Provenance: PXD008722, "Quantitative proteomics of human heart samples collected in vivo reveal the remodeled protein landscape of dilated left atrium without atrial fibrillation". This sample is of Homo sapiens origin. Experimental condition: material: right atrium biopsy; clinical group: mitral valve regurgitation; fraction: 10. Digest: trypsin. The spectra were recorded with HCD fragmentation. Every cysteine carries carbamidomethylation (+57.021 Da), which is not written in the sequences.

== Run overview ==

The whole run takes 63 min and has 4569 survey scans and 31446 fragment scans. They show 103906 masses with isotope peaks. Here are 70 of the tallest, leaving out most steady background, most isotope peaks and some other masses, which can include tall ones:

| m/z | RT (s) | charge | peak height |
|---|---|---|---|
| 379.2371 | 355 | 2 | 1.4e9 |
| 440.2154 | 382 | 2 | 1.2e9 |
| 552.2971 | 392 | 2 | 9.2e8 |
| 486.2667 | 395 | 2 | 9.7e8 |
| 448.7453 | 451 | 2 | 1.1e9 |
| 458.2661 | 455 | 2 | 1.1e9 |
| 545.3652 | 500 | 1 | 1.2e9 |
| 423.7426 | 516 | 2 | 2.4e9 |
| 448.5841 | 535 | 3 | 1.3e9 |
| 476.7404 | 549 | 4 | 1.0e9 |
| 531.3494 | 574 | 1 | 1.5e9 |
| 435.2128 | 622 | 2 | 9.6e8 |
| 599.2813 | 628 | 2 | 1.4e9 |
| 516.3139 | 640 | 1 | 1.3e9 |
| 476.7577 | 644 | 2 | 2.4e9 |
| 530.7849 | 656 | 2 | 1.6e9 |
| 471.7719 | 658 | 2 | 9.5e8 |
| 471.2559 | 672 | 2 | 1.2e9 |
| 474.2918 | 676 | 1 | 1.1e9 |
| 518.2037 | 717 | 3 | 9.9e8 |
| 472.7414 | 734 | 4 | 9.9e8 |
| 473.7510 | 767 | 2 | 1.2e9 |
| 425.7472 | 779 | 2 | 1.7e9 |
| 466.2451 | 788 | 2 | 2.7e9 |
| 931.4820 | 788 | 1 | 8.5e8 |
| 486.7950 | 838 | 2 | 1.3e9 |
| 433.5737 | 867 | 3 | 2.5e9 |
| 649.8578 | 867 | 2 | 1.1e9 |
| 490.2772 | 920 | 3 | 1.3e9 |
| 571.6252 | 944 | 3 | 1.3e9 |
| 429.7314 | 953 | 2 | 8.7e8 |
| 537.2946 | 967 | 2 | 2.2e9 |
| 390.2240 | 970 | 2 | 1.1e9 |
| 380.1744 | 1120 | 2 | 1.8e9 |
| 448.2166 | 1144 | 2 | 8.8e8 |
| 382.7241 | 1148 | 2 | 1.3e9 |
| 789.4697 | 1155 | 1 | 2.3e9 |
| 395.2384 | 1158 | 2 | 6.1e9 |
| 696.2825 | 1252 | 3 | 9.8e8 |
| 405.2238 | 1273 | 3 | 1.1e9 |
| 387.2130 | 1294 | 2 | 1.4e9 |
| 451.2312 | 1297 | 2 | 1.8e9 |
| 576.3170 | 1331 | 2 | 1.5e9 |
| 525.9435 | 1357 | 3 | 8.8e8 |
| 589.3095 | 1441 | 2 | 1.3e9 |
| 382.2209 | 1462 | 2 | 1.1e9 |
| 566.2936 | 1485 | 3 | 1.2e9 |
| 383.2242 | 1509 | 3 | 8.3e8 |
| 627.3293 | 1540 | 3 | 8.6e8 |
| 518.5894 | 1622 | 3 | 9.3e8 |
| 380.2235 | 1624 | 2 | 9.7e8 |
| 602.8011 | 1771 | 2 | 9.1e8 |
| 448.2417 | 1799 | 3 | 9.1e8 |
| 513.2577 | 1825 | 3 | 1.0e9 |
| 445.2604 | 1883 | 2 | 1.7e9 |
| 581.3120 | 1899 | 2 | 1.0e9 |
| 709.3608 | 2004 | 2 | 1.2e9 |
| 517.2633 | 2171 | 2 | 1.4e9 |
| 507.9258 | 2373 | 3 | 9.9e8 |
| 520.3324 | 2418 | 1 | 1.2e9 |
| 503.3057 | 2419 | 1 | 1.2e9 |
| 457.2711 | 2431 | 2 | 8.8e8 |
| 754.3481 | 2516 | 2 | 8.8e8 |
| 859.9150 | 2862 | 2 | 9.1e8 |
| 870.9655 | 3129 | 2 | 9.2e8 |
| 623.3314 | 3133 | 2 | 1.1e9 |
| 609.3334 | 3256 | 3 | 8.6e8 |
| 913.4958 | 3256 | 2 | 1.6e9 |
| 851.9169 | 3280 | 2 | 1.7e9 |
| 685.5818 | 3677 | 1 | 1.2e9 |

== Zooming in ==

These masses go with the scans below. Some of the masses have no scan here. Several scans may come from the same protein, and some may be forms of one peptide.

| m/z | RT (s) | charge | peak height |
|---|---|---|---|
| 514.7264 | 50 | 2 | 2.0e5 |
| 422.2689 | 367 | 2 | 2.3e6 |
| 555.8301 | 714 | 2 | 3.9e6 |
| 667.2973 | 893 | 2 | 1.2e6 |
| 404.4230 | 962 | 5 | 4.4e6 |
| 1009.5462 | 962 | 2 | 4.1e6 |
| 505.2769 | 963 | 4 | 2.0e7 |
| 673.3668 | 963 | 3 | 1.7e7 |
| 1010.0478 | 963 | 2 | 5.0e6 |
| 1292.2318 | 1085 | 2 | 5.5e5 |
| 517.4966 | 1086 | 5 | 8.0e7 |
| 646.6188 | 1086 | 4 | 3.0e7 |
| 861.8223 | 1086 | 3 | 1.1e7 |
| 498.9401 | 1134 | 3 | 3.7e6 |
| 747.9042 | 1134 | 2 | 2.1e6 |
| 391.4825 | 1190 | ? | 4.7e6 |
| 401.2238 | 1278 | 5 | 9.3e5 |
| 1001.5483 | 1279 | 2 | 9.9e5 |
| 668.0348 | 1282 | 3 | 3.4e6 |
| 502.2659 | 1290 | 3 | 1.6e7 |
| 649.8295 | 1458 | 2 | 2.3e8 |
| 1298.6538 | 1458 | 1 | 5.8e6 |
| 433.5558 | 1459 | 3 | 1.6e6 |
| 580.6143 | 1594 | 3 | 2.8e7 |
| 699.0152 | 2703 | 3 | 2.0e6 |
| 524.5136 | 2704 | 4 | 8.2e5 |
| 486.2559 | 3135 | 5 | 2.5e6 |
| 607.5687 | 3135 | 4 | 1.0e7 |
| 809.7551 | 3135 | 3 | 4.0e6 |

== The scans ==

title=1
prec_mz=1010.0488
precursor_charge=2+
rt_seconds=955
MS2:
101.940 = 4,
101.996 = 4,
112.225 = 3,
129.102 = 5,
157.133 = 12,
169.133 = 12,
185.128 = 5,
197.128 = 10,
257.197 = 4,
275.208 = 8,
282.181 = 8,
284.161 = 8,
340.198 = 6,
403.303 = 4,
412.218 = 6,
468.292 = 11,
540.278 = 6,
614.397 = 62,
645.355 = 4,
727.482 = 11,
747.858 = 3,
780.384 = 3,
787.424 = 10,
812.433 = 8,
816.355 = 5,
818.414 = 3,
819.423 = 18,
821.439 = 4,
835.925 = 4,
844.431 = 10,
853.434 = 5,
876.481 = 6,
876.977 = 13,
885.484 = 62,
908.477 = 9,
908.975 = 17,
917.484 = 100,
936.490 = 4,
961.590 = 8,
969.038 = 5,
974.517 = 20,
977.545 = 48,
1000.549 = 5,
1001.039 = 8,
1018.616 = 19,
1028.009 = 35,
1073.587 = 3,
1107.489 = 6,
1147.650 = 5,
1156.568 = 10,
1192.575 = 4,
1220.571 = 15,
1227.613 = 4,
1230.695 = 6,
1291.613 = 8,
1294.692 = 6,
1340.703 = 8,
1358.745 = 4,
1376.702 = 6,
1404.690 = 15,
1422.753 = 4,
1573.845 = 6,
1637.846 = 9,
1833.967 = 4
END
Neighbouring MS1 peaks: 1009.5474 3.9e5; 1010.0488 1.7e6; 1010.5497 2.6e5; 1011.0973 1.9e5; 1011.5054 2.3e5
Ranking:
1. AIPVSQQM(ox)EGPHLPNKKK isolated at M+1 99%
Source protein: Calpastatin (CAST, P20810)
Peak identities:
y16²⁺: 917.484
y16-CH4SO²⁺: 885.484
y5: 614.397
p-CH4SO²⁺: 977.545
y9: 1018.616
y14²⁺: 819.423
y16-NH3²⁺: 908.975
b13: 1404.690
internal PV-CO: 169.133
a2: 157.133
y6: 727.482
internal PNKK: 468.292
y14-CH4SO²⁺: 787.424
internal PV: 197.128
y16-H2O²⁺: 908.477
y14: 1637.846
b3: 282.181
p-NH3²⁺: 1001.039
y8: 961.590
y2: 275.208
internal PVS: 284.161
b12: 1291.613
b13-CH4SO: 1340.703
internal PVSQQ: 540.278
y14-CH4SO: 1573.845
internal PNK: 340.198
a13: 1376.702
y11-CH4SO: 1230.695
internal PVSQ: 412.218
y11: 1294.692
y10: 1147.650
b2: 185.128
y1-H2O: 129.102
p-H2O²⁺: 1000.549
b17²⁺: 936.490
y12: 1422.753
y2-H2O: 257.197
b12-CH4SO: 1227.613
y16: 1833.967
y3: 403.303
y12-CH4SO: 1358.745

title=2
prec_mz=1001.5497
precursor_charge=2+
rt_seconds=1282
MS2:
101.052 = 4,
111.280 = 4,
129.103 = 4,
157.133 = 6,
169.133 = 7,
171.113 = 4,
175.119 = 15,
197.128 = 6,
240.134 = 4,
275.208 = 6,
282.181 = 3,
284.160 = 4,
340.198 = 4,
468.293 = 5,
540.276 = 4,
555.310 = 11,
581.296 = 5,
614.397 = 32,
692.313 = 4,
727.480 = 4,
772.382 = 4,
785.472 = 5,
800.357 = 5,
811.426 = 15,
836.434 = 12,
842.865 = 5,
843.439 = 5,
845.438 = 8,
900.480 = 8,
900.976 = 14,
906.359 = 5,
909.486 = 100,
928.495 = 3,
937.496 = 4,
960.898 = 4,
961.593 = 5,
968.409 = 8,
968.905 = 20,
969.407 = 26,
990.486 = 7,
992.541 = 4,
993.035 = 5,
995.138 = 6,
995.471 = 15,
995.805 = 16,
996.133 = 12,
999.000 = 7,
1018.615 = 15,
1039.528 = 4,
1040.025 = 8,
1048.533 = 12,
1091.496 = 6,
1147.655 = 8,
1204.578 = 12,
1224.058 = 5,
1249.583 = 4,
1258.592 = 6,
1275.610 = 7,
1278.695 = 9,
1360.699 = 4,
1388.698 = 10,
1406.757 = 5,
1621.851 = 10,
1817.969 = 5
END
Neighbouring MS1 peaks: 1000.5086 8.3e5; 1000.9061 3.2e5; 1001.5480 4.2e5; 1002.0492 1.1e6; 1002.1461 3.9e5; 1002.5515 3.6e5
Ranking:
1. AIPVSQQMEGPHLPNKKK 99%
Source protein: Calpastatin (CAST, P20810)
Peak identities:
y16²⁺: 909.486
y5: 614.397
y14²⁺: 811.426
y9: 1018.615
y16-NH3²⁺: 900.976
b13: 1388.698
y14: 1621.851
y11: 1278.695
y10: 1147.655
y16-H2O²⁺: 900.480
internal PV-CO: 169.133
b12: 1275.610
a2: 157.133
b12-NH3: 1258.592
y2: 275.208
internal PV: 197.128
internal PNKK: 468.293
y8: 961.593
y16: 1817.969
p-NH3²⁺: 993.035
y12: 1406.757
y6: 727.480
a13: 1360.699
internal PVS: 284.160
internal PVSQQ: 540.276
internal PNK: 340.198
p-H2O²⁺: 992.541
y1-H2O: 129.103
b3: 282.181
b17²⁺: 928.495

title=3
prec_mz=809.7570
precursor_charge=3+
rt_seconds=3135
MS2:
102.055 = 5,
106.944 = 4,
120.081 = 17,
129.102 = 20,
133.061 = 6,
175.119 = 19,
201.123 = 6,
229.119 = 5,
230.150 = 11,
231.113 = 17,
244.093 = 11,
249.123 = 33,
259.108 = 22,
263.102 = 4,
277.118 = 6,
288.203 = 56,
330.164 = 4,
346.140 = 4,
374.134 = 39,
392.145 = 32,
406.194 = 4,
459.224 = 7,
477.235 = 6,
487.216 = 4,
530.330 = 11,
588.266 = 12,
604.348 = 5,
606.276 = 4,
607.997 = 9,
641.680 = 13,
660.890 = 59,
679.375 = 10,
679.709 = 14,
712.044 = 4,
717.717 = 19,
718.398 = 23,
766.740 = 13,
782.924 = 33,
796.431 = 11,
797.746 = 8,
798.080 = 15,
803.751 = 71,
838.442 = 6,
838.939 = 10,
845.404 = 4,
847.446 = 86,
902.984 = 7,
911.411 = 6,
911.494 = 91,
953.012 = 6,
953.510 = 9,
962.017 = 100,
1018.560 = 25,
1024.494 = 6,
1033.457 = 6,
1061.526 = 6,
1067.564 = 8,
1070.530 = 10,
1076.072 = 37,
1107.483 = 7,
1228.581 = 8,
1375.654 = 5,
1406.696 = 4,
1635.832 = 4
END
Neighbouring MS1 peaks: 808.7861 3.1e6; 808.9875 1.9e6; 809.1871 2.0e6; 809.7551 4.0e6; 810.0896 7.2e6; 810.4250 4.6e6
Ranking:
1. EFDLTKEEDLAALRHEIELR 99%
Source protein: Dynamin-like GTPase OPA1, mitochondrial (OPA1, O60313)
Peak identities:
y16²⁺: 962.017
y15²⁺: 911.494
y14²⁺: 847.446
p-H2O³⁺: 803.751
y11²⁺: 660.890
y2: 288.203
b3-H2O: 374.134
y18²⁺: 1076.072
y13²⁺: 782.924
a2: 249.123
b3: 392.145
y17²⁺: 1018.560
y12²⁺: 718.398
b2-H2O: 259.108
y18³⁺: 717.717
y1: 175.119
immonium F: 120.081
y17³⁺+i: 679.709
y19³⁺: 766.740
b5-H2O: 588.266
y4: 530.330
internal TK: 230.150
y6: 796.431
b18²⁺: 1070.530
y17³⁺: 679.375
y14-NH3²⁺: 838.939
y16-NH3²⁺: 953.510
y18-NH3²⁺: 1067.564
y15-NH3²⁺: 902.984
b9: 1107.483
internal DL-CO: 201.123
b2: 277.118
internal FDLT: 477.235
y14-H2O²⁺: 838.442
b18-H2O²⁺: 1061.526
y16-H2O²⁺: 953.012
a1: 102.055
internal DL: 229.119
y10²⁺: 604.348
internal FD: 263.102
b4-H2O: 487.216
internal DLT: 330.164
b7-H2O: 845.404
b5: 606.276

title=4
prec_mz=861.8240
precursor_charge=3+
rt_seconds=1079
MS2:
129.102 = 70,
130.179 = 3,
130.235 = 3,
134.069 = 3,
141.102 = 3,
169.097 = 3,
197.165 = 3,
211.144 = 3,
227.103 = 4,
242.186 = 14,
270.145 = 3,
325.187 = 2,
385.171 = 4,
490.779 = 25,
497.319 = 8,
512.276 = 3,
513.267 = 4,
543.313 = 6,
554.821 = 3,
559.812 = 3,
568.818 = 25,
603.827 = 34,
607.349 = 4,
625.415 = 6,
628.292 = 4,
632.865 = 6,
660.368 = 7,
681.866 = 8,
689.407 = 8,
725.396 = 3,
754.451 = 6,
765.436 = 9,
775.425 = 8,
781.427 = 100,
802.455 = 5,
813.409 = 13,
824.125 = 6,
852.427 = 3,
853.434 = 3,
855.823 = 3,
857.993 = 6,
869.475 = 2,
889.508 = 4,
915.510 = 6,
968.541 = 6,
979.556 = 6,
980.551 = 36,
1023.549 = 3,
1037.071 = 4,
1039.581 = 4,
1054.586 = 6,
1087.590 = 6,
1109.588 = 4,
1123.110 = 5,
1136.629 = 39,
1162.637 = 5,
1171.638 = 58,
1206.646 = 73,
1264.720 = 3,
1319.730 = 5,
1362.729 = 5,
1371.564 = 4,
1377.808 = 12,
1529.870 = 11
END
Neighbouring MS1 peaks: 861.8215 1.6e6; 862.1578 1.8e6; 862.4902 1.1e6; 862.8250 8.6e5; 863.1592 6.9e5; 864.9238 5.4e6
Ranking:
1. LKPATDKDGKPLLPEPEEKPKPR 99%
Source protein: Calpastatin (CAST, P20810)
Peak identities:
y21³⁺: 781.427
y10: 1206.646
y21²⁺: 1171.638
y8: 980.551
y10²⁺: 603.827
y8²⁺: 490.779
b2: 242.186
b13: 1377.808
y13: 1529.870
y13²⁺: 765.436
b13²⁺: 689.407
y4: 497.319
y11²⁺: 660.368
y5: 625.415
b7: 754.451
y22³⁺: 824.125
y19²⁺: 1087.590
y17²⁺: 979.556
y15²⁺: 857.993
b10: 1054.586
b17²⁺: 915.510
b12²⁺: 632.865
y21-H2O²⁺: 1162.637
y20²⁺: 1123.110
b15²⁺: 802.455
y11: 1319.730
y9: 1109.588
internal PATD: 385.171
internal PATDK: 513.267
internal PATDKD: 628.292
internal PE: 227.103
y18²⁺: 1037.071
internal PA: 169.097
internal PL: 211.144
internal PA-CO: 141.102
b12: 1264.720
p-H2O³⁺: 855.823
internal PAT: 270.145
b8: 869.475

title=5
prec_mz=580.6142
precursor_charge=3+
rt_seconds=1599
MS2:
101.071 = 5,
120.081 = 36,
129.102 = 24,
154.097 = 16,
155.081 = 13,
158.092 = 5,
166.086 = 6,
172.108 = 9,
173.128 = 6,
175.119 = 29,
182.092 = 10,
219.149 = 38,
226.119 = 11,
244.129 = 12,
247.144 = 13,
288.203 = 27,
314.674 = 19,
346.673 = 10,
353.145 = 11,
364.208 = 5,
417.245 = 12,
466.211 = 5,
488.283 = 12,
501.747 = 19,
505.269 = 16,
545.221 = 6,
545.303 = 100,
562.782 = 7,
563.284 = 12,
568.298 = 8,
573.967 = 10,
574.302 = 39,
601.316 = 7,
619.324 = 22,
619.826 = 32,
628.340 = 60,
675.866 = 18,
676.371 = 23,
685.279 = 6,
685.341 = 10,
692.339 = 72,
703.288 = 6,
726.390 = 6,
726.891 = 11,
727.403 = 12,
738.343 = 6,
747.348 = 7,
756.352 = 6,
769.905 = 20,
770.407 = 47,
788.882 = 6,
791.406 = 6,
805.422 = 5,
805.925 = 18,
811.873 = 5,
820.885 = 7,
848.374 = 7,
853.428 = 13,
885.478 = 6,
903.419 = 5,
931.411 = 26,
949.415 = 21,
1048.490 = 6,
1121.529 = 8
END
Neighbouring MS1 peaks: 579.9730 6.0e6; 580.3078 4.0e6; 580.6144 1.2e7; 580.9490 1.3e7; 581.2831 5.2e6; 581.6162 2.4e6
Ranking: no confident match

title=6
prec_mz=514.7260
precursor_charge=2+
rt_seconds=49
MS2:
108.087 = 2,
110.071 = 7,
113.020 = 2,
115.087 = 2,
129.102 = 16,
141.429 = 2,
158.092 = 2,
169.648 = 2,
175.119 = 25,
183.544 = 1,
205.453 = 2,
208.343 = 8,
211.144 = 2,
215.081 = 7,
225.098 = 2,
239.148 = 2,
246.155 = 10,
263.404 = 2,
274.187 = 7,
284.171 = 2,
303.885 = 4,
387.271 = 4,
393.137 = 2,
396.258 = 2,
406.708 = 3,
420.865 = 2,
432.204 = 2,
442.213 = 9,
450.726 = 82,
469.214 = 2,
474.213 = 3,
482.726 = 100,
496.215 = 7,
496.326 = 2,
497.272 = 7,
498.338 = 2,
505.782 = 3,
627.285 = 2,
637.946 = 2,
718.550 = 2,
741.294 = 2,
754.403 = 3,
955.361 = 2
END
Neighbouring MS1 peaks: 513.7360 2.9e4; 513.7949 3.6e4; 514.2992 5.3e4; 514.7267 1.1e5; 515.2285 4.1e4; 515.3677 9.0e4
Ranking: unidentified

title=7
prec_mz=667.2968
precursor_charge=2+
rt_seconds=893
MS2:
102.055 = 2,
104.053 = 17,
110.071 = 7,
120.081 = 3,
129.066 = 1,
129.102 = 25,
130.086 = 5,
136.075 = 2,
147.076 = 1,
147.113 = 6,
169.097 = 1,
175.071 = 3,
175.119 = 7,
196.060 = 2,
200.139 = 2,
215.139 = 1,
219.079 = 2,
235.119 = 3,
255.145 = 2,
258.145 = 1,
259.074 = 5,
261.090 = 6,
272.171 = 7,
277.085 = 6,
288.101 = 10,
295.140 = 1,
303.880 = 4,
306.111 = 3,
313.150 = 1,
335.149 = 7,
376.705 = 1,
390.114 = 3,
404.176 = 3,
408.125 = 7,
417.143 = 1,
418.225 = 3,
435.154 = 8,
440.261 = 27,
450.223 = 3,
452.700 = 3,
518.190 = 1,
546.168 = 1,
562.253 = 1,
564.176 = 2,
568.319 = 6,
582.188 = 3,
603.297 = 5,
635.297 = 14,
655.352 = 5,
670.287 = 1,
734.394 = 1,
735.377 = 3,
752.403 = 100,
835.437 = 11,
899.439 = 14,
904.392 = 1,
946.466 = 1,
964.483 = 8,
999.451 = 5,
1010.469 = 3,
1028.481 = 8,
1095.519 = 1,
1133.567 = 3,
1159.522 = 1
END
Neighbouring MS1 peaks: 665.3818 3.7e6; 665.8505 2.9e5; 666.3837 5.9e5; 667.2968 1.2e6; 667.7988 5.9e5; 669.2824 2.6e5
Ranking:
1. SSMEM(ox)PSQPAPR 99%
Source protein: Ubiquitin carboxyl-terminal hydrolase 28 (USP28, Q96RU2)
Peak identities:
y7: 752.403
y4: 440.261
immonium M: 104.053
y8: 899.439
p-CH4SO²⁺: 635.297
y8-CH4SO: 835.437
b3-H2O: 288.101
b4: 435.154
y9: 1028.481
y9-CH4SO: 964.483
y1: 175.119
internal MEM(ox): 408.125
y2: 272.171
internal ME: 261.090
internal EM(ox): 277.085
y5: 568.319
internal EM(ox)-H2O: 259.074
y6: 655.352
y8²⁺: 450.223
internal MEM(ox)-H2O: 390.114
b3: 306.111
y7-NH3: 735.377
y8-CH4SO²⁺: 418.225
b2: 175.071
b5: 582.188
y9-H2O: 1010.469
y2-NH3: 255.145
internal SM: 219.079
b5-H2O: 564.176
immonium E: 102.055
y7-H2O: 734.394
internal PSQ-H2O: 295.140
y10: 1159.522
b5-CH4SO: 518.190
a2: 147.076
y7²⁺: 376.705
internal PSQ: 313.150
b4-H2O: 417.143
internal PA: 169.097
y10-CH4SO: 1095.519

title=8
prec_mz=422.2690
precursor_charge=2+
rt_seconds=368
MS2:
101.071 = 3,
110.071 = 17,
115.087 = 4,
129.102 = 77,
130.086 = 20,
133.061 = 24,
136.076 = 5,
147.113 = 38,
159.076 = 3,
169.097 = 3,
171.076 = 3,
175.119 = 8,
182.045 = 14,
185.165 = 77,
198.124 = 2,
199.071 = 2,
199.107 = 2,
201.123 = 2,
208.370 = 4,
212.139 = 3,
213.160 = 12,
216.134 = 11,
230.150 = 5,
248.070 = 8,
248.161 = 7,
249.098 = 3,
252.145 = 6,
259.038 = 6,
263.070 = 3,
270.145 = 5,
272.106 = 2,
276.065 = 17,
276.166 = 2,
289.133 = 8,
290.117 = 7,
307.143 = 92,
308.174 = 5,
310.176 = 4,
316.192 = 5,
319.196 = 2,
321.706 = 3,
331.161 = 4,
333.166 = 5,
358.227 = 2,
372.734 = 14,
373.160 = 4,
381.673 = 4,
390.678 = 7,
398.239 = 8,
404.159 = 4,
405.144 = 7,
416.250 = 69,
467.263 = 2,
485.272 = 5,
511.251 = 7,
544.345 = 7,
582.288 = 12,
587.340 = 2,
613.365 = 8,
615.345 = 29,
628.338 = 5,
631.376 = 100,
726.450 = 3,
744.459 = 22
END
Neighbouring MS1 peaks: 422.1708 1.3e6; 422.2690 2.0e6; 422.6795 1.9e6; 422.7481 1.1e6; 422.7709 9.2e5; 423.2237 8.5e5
Ranking:
1. VISKPATK 99%
Source protein: Coiled-coil domain-containing protein 8 (CCDC8, Q9H0W5)
Peak identities:
y6: 631.376
y1-H2O: 129.102
a2: 185.165
y4: 416.250
y1: 147.113
y7: 744.459
y1-NH3: 130.086
y7²⁺: 372.734
b2: 213.160
internal SK: 216.134
y4-H2O: 398.239
y6-H2O: 613.365
y5: 544.345
y2: 248.161
y2-H2O: 230.150
y6²⁺: 316.192
internal PAT: 270.145
internal PA: 169.097
y7-H2O: 726.450
y3: 319.196
internal IS: 201.123
internal SK-H2O: 198.124

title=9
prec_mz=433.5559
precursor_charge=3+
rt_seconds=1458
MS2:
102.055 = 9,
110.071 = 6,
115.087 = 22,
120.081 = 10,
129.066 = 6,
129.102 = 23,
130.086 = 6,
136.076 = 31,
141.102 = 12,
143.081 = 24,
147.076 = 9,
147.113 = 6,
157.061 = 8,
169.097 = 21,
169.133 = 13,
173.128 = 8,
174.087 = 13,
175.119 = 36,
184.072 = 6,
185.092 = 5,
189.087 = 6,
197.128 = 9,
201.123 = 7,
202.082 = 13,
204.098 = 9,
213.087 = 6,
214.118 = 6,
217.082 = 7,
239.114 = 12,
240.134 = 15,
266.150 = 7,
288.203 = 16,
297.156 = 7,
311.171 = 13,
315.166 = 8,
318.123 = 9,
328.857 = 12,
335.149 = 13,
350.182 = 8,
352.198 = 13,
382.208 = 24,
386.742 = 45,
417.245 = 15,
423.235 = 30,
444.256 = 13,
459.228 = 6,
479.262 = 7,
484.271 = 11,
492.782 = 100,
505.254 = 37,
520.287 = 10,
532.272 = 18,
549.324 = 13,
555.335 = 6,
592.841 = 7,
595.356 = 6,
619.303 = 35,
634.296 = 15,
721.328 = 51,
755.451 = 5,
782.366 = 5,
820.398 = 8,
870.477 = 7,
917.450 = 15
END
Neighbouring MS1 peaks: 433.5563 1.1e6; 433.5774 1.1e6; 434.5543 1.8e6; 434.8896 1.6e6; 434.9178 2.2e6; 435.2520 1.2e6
Ranking:
1. AAAPAPVSEAVCR 99%
Source protein: Calpastatin (CAST, P20810)
Peak identities:
y6: 721.328
y4: 505.254
y1: 175.119
b2: 143.081
b5: 382.208
a2: 115.087
y5: 634.296
y8: 917.450
internal AAP: 240.134
y2: 335.149
b4: 311.171
immonium E: 102.055
y2-NH3: 318.123
y7: 820.398
internal PAP: 266.150
b6: 479.262
b3: 214.118
y8²⁺: 459.228
Looks chimeric with: THLAPYSDELR/3 at m/z 434.55, with b2 239.114, y2 288.203, b3 352.198, y3 417.245, b4 423.235, b5 520.287, y4 532.272, y5 619.303, y6 782.366

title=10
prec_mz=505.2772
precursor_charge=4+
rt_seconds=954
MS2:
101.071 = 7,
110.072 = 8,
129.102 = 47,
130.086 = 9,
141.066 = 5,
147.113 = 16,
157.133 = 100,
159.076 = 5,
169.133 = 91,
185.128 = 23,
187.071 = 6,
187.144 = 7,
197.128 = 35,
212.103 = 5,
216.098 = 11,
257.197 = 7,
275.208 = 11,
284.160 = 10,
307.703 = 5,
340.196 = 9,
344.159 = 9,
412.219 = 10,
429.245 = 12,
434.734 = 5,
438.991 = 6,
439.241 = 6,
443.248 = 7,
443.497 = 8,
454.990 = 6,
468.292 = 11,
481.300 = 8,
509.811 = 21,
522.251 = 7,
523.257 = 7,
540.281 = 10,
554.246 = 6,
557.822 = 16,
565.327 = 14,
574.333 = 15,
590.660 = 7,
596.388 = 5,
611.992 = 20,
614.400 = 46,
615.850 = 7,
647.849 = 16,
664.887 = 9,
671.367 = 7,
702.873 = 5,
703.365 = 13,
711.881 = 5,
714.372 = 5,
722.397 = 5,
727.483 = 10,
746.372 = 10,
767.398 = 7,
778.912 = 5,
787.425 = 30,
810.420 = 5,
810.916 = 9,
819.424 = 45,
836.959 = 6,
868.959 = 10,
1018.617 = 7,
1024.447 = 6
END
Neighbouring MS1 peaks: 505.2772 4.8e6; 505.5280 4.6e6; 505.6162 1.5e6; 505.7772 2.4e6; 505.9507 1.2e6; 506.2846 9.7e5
Against scan 2, the neutral mass is about 15.99 Da heavier. Recurring here: that scan's y2, y5, y6 and y9. Shifted by that mass, divided by the ion's charge: scan 2's y14²⁺ to 819.424.
Ranking:
1. AIPVSQQM(ox)EGPHLPNKKK 99%
Source protein: Calpastatin (CAST, P20810)
Peak identities:
a2: 157.133
internal PV-CO: 169.133
y1-H2O: 129.102
y5: 614.400
y14²⁺: 819.424
internal PV: 197.128
y14-CH4SO²⁺: 787.425
b2: 185.128
y9²⁺: 509.811
y16³⁺: 611.992
y1: 147.113
y11²⁺: 647.849
y10²⁺: 574.333
y10-H2O²⁺: 565.327
y12-NH3²⁺: 703.365
internal PNKK: 468.292
internal SQ: 216.098
y2: 275.208
internal PVSQQ: 540.281
y15²⁺: 868.959
y6: 727.483
internal PVSQ: 412.219
internal PVS: 284.160
y1-NH3: 130.086
internal PNK: 340.196
internal SQQ: 344.159
y14-NH3²⁺: 810.916
y8²⁺: 481.300
immonium H: 110.072
y11-CH4SO²⁺: 615.850
immonium Q: 101.071
y9: 1018.617
y13-NH3²⁺: 767.398
y2-H2O: 257.197
y15-CH4SO²⁺: 836.959
internal EG: 187.071
y5²⁺: 307.703
y14-H2O²⁺: 810.420
y12²⁺: 711.881
internal EG-CO: 159.076
y12-H2O²⁺: 702.873
internal PN: 212.103

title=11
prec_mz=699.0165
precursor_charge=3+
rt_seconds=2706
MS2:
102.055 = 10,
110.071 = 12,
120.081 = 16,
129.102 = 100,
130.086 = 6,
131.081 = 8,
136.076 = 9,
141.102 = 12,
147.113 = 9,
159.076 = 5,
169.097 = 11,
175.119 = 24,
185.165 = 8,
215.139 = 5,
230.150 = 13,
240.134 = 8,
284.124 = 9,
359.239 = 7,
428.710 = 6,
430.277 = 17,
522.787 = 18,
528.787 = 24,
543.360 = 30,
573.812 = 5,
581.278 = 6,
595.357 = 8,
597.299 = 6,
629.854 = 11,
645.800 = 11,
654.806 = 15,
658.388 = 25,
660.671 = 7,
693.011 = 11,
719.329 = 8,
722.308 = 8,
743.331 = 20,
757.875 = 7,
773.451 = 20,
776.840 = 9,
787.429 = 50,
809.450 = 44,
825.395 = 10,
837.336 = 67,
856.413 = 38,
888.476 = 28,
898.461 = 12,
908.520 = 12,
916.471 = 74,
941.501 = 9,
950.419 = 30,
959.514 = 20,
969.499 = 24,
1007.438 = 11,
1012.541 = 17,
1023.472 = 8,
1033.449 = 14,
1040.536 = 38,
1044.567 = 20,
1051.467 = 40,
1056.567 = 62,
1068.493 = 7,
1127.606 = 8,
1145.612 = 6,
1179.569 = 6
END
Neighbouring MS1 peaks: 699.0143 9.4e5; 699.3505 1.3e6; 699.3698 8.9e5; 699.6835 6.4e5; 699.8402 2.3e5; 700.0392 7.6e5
Ranking:
1. DSSREFDLTKEEDLAALR 99%
Source protein: Dynamin-like GTPase OPA1, mitochondrial (OPA1, O60313)
Peak identities:
y8: 916.471
b7: 837.336
y7: 787.429
b9: 1051.467
y5: 543.360
b8: 950.419
y6: 658.388
y1: 175.119
y9: 1044.567
y9²⁺: 522.787
y4: 430.277
immonium F: 120.081
b11²⁺: 654.806
b9-H2O: 1033.449
internal TK: 230.150
y8-H2O: 898.461
p-H2O³⁺: 693.011
y11²⁺: 629.854
b11-H2O²⁺: 645.800
immonium E: 102.055
b13²⁺: 776.840
y10-H2O: 1127.606
b6: 722.308
a9: 1023.472
b12²⁺: 719.329
y3: 359.239
y17³⁺: 660.671
b10: 1179.569
y10: 1145.612
b10-H2O²⁺: 581.278
internal LT: 215.139

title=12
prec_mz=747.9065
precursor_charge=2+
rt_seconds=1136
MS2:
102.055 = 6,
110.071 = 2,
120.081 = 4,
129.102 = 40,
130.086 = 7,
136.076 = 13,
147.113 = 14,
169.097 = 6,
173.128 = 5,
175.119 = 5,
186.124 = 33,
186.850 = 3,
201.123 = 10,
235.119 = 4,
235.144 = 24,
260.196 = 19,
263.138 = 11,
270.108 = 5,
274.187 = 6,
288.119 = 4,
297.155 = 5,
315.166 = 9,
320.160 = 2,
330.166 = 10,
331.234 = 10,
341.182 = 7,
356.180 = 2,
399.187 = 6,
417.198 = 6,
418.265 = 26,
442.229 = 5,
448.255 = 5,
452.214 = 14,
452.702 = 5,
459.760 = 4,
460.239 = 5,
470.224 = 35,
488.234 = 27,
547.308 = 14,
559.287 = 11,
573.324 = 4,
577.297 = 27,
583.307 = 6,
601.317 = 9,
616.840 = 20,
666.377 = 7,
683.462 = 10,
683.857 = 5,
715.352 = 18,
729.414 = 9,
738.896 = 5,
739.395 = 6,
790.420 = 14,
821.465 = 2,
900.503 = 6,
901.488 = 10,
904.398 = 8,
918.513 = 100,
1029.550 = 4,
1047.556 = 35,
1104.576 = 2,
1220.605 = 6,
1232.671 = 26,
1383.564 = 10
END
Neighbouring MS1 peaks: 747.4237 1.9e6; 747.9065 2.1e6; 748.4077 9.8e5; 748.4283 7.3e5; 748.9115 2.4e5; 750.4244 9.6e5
Ranking:
1. YVGKEPSGLRFNK 99%
Source protein: Glutaminase kidney isoform, mitochondrial (GLS, O94925)
Peak identities:
y8: 918.513
y1-H2O: 129.102
y9: 1047.556
internal GK: 186.124
b5: 577.297
y11: 1232.671
a2: 235.144
y11²⁺: 616.840
y1: 147.113
immonium Y: 136.076
b5-H2O: 559.287
b2: 263.138
y8-NH3: 901.488
internal GKE: 315.166
y12²⁺: 666.377
y1-NH3: 130.086
p-NH3²⁺: 739.395
immonium E: 102.055
y8-H2O: 900.503
internal KEPS: 442.229
p-H2O²⁺: 738.896
b4: 448.255
internal GKE-H2O: 297.155
y8²⁺: 459.760
immonium F: 120.081
y9-H2O: 1029.550
y7: 821.465
b3: 320.160

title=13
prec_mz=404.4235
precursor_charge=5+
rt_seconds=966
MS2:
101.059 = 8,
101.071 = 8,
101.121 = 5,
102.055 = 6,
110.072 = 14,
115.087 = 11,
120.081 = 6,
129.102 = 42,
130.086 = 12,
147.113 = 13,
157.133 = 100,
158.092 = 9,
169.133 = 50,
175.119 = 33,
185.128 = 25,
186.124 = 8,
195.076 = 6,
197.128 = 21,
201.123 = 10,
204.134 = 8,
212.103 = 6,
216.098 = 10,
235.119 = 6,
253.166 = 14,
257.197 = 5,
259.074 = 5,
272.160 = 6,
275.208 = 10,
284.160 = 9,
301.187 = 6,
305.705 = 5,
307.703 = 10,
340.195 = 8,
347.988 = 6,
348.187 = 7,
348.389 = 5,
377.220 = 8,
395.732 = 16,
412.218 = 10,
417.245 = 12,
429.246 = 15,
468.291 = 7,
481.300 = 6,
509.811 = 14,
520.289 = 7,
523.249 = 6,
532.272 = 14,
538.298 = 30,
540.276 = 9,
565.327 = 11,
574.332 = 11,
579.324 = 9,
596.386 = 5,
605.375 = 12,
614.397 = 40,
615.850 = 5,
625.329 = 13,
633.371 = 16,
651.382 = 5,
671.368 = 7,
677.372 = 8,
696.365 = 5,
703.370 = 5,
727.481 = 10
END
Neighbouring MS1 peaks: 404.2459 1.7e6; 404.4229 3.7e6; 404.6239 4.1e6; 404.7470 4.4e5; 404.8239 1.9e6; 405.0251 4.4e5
Same neutral mass as scan 10, at another charge and at about the same time. Recurring here: scan 10's y1, y2, y5, y5²⁺, y6, y8²⁺, y9²⁺ and y10²⁺.
Ranking:
1. AIPVSQQM(ox)EGPHLPNKKK 99%
Source protein: Calpastatin (CAST, P20810)
Peak identities:
a2: 157.133
y1-H2O: 129.102
y5: 614.397
b2: 185.128
immonium H: 110.072
y9²⁺: 509.811
y1: 147.113
y1-NH3: 130.086
y10-H2O²⁺: 565.327
y10²⁺: 574.332
internal PVSQ: 412.218
y6: 727.481
y5²⁺: 307.703
y2: 275.208
internal PVS: 284.160
internal PVSQQ: 540.276
internal PNK: 340.195
immonium Q: 101.071
internal PNKK: 468.291
y15⁵⁺: 348.187
y8²⁺: 481.300
immonium E: 102.055
y2-H2O: 257.197
y15⁵⁺+i: 348.389
y12-NH3²⁺: 703.370

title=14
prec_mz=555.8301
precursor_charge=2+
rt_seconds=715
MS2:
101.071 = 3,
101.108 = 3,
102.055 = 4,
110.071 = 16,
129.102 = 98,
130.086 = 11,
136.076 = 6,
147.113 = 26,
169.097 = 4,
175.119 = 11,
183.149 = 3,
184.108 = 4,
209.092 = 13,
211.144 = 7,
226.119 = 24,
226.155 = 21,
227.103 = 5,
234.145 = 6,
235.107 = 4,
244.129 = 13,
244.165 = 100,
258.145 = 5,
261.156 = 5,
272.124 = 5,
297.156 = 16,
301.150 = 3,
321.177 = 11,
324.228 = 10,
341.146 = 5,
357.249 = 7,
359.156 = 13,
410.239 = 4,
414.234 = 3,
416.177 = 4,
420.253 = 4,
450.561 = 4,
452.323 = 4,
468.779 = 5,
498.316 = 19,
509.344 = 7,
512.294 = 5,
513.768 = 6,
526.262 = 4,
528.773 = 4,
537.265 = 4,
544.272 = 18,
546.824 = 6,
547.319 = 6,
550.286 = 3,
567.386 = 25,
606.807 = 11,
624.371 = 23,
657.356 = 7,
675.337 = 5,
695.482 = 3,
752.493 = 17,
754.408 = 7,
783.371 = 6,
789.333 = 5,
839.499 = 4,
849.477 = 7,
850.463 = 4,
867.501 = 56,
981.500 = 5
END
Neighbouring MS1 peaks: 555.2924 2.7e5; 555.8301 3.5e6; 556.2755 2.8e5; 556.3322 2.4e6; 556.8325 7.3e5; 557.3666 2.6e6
Ranking:
1. DKDGKPLLPK 99%
Source protein: Calpastatin (CAST, P20810)
Peak identities:
y2: 244.165
y1-H2O: 129.102
y1: 147.113
y5: 567.386
b2-H2O: 226.119
y2-H2O: 226.155
y9²⁺: 498.316
b5: 544.272
b2: 244.129
b3: 359.156
y1-NH3: 130.086
internal PLL: 324.228
internal PL: 211.144
y3: 357.249
b8-H2O: 849.477
b7: 754.408
p-H2O²⁺: 546.824
p-NH3²⁺: 547.319
b3-H2O: 341.146
b2-NH3: 227.103
b5-H2O: 526.262
b8-NH3: 850.463
y4-H2O: 452.323
b4: 416.177
immonium K: 101.108
y6: 695.482
internal KDG: 301.150
internal PL-CO: 183.149

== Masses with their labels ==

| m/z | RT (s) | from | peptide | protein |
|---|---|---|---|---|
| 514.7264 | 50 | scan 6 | unassigned | - |
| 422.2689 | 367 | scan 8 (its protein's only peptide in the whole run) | VISKPATK | CCDC8 (rests on one peptide) |
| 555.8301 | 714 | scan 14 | DKDGKPLLPK | CAST |
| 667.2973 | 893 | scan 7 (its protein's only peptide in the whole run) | SSMEM(ox)PSQPAPR | USP28 (rests on one peptide) |
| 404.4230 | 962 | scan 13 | AIPVSQQM(ox)EGPHLPNKKK | CAST |
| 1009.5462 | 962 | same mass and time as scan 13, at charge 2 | AIPVSQQM(ox)EGPHLPNKKK | CAST |
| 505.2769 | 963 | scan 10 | AIPVSQQM(ox)EGPHLPNKKK | CAST |
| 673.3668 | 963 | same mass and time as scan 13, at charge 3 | AIPVSQQM(ox)EGPHLPNKKK | CAST |
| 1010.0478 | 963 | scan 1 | AIPVSQQM(ox)EGPHLPNKKK isolated at M+1 | CAST |
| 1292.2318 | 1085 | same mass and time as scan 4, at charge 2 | LKPATDKDGKPLLPEPEEKPKPR | CAST |
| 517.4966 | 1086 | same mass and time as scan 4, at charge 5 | LKPATDKDGKPLLPEPEEKPKPR | CAST |
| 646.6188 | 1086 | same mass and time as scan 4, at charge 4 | LKPATDKDGKPLLPEPEEKPKPR | CAST |
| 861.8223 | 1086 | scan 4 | LKPATDKDGKPLLPEPEEKPKPR | CAST |
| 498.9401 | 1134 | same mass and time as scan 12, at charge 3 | YVGKEPSGLRFNK | GLS |
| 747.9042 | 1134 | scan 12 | YVGKEPSGLRFNK | GLS |
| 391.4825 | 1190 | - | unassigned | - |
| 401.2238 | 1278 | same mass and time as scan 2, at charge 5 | AIPVSQQMEGPHLPNKKK | CAST |
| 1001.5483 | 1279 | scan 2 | AIPVSQQMEGPHLPNKKK | CAST |
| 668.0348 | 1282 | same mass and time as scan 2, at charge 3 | AIPVSQQMEGPHLPNKKK | CAST |
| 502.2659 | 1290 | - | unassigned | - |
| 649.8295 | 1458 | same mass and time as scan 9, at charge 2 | AAAPAPVSEAVCR | CAST |
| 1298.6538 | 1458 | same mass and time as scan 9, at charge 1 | AAAPAPVSEAVCR | CAST |
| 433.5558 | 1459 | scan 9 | AAAPAPVSEAVCR | CAST |
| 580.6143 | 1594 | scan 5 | unassigned | - |
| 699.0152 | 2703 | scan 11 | DSSREFDLTKEEDLAALR | OPA1 |
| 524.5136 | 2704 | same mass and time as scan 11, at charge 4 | DSSREFDLTKEEDLAALR | OPA1 |
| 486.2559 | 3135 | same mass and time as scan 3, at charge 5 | EFDLTKEEDLAALRHEIELR | OPA1 |
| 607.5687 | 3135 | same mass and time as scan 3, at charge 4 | EFDLTKEEDLAALRHEIELR | OPA1 |
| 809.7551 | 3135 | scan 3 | EFDLTKEEDLAALRHEIELR | OPA1 |

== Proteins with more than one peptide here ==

- Scans 1, 2, 4, 9, 10, 13 and 14: 4 peptides of Calpastatin (CAST, P20810). These scans cover residues 8-25, 341-363, 397-409 and 488-497 of its 708 residues.
- Scans 3 and 11: 2 peptides of Dynamin-like GTPase OPA1, mitochondrial (OPA1, O60313). These scans cover residues 343-366 of its 960 residues.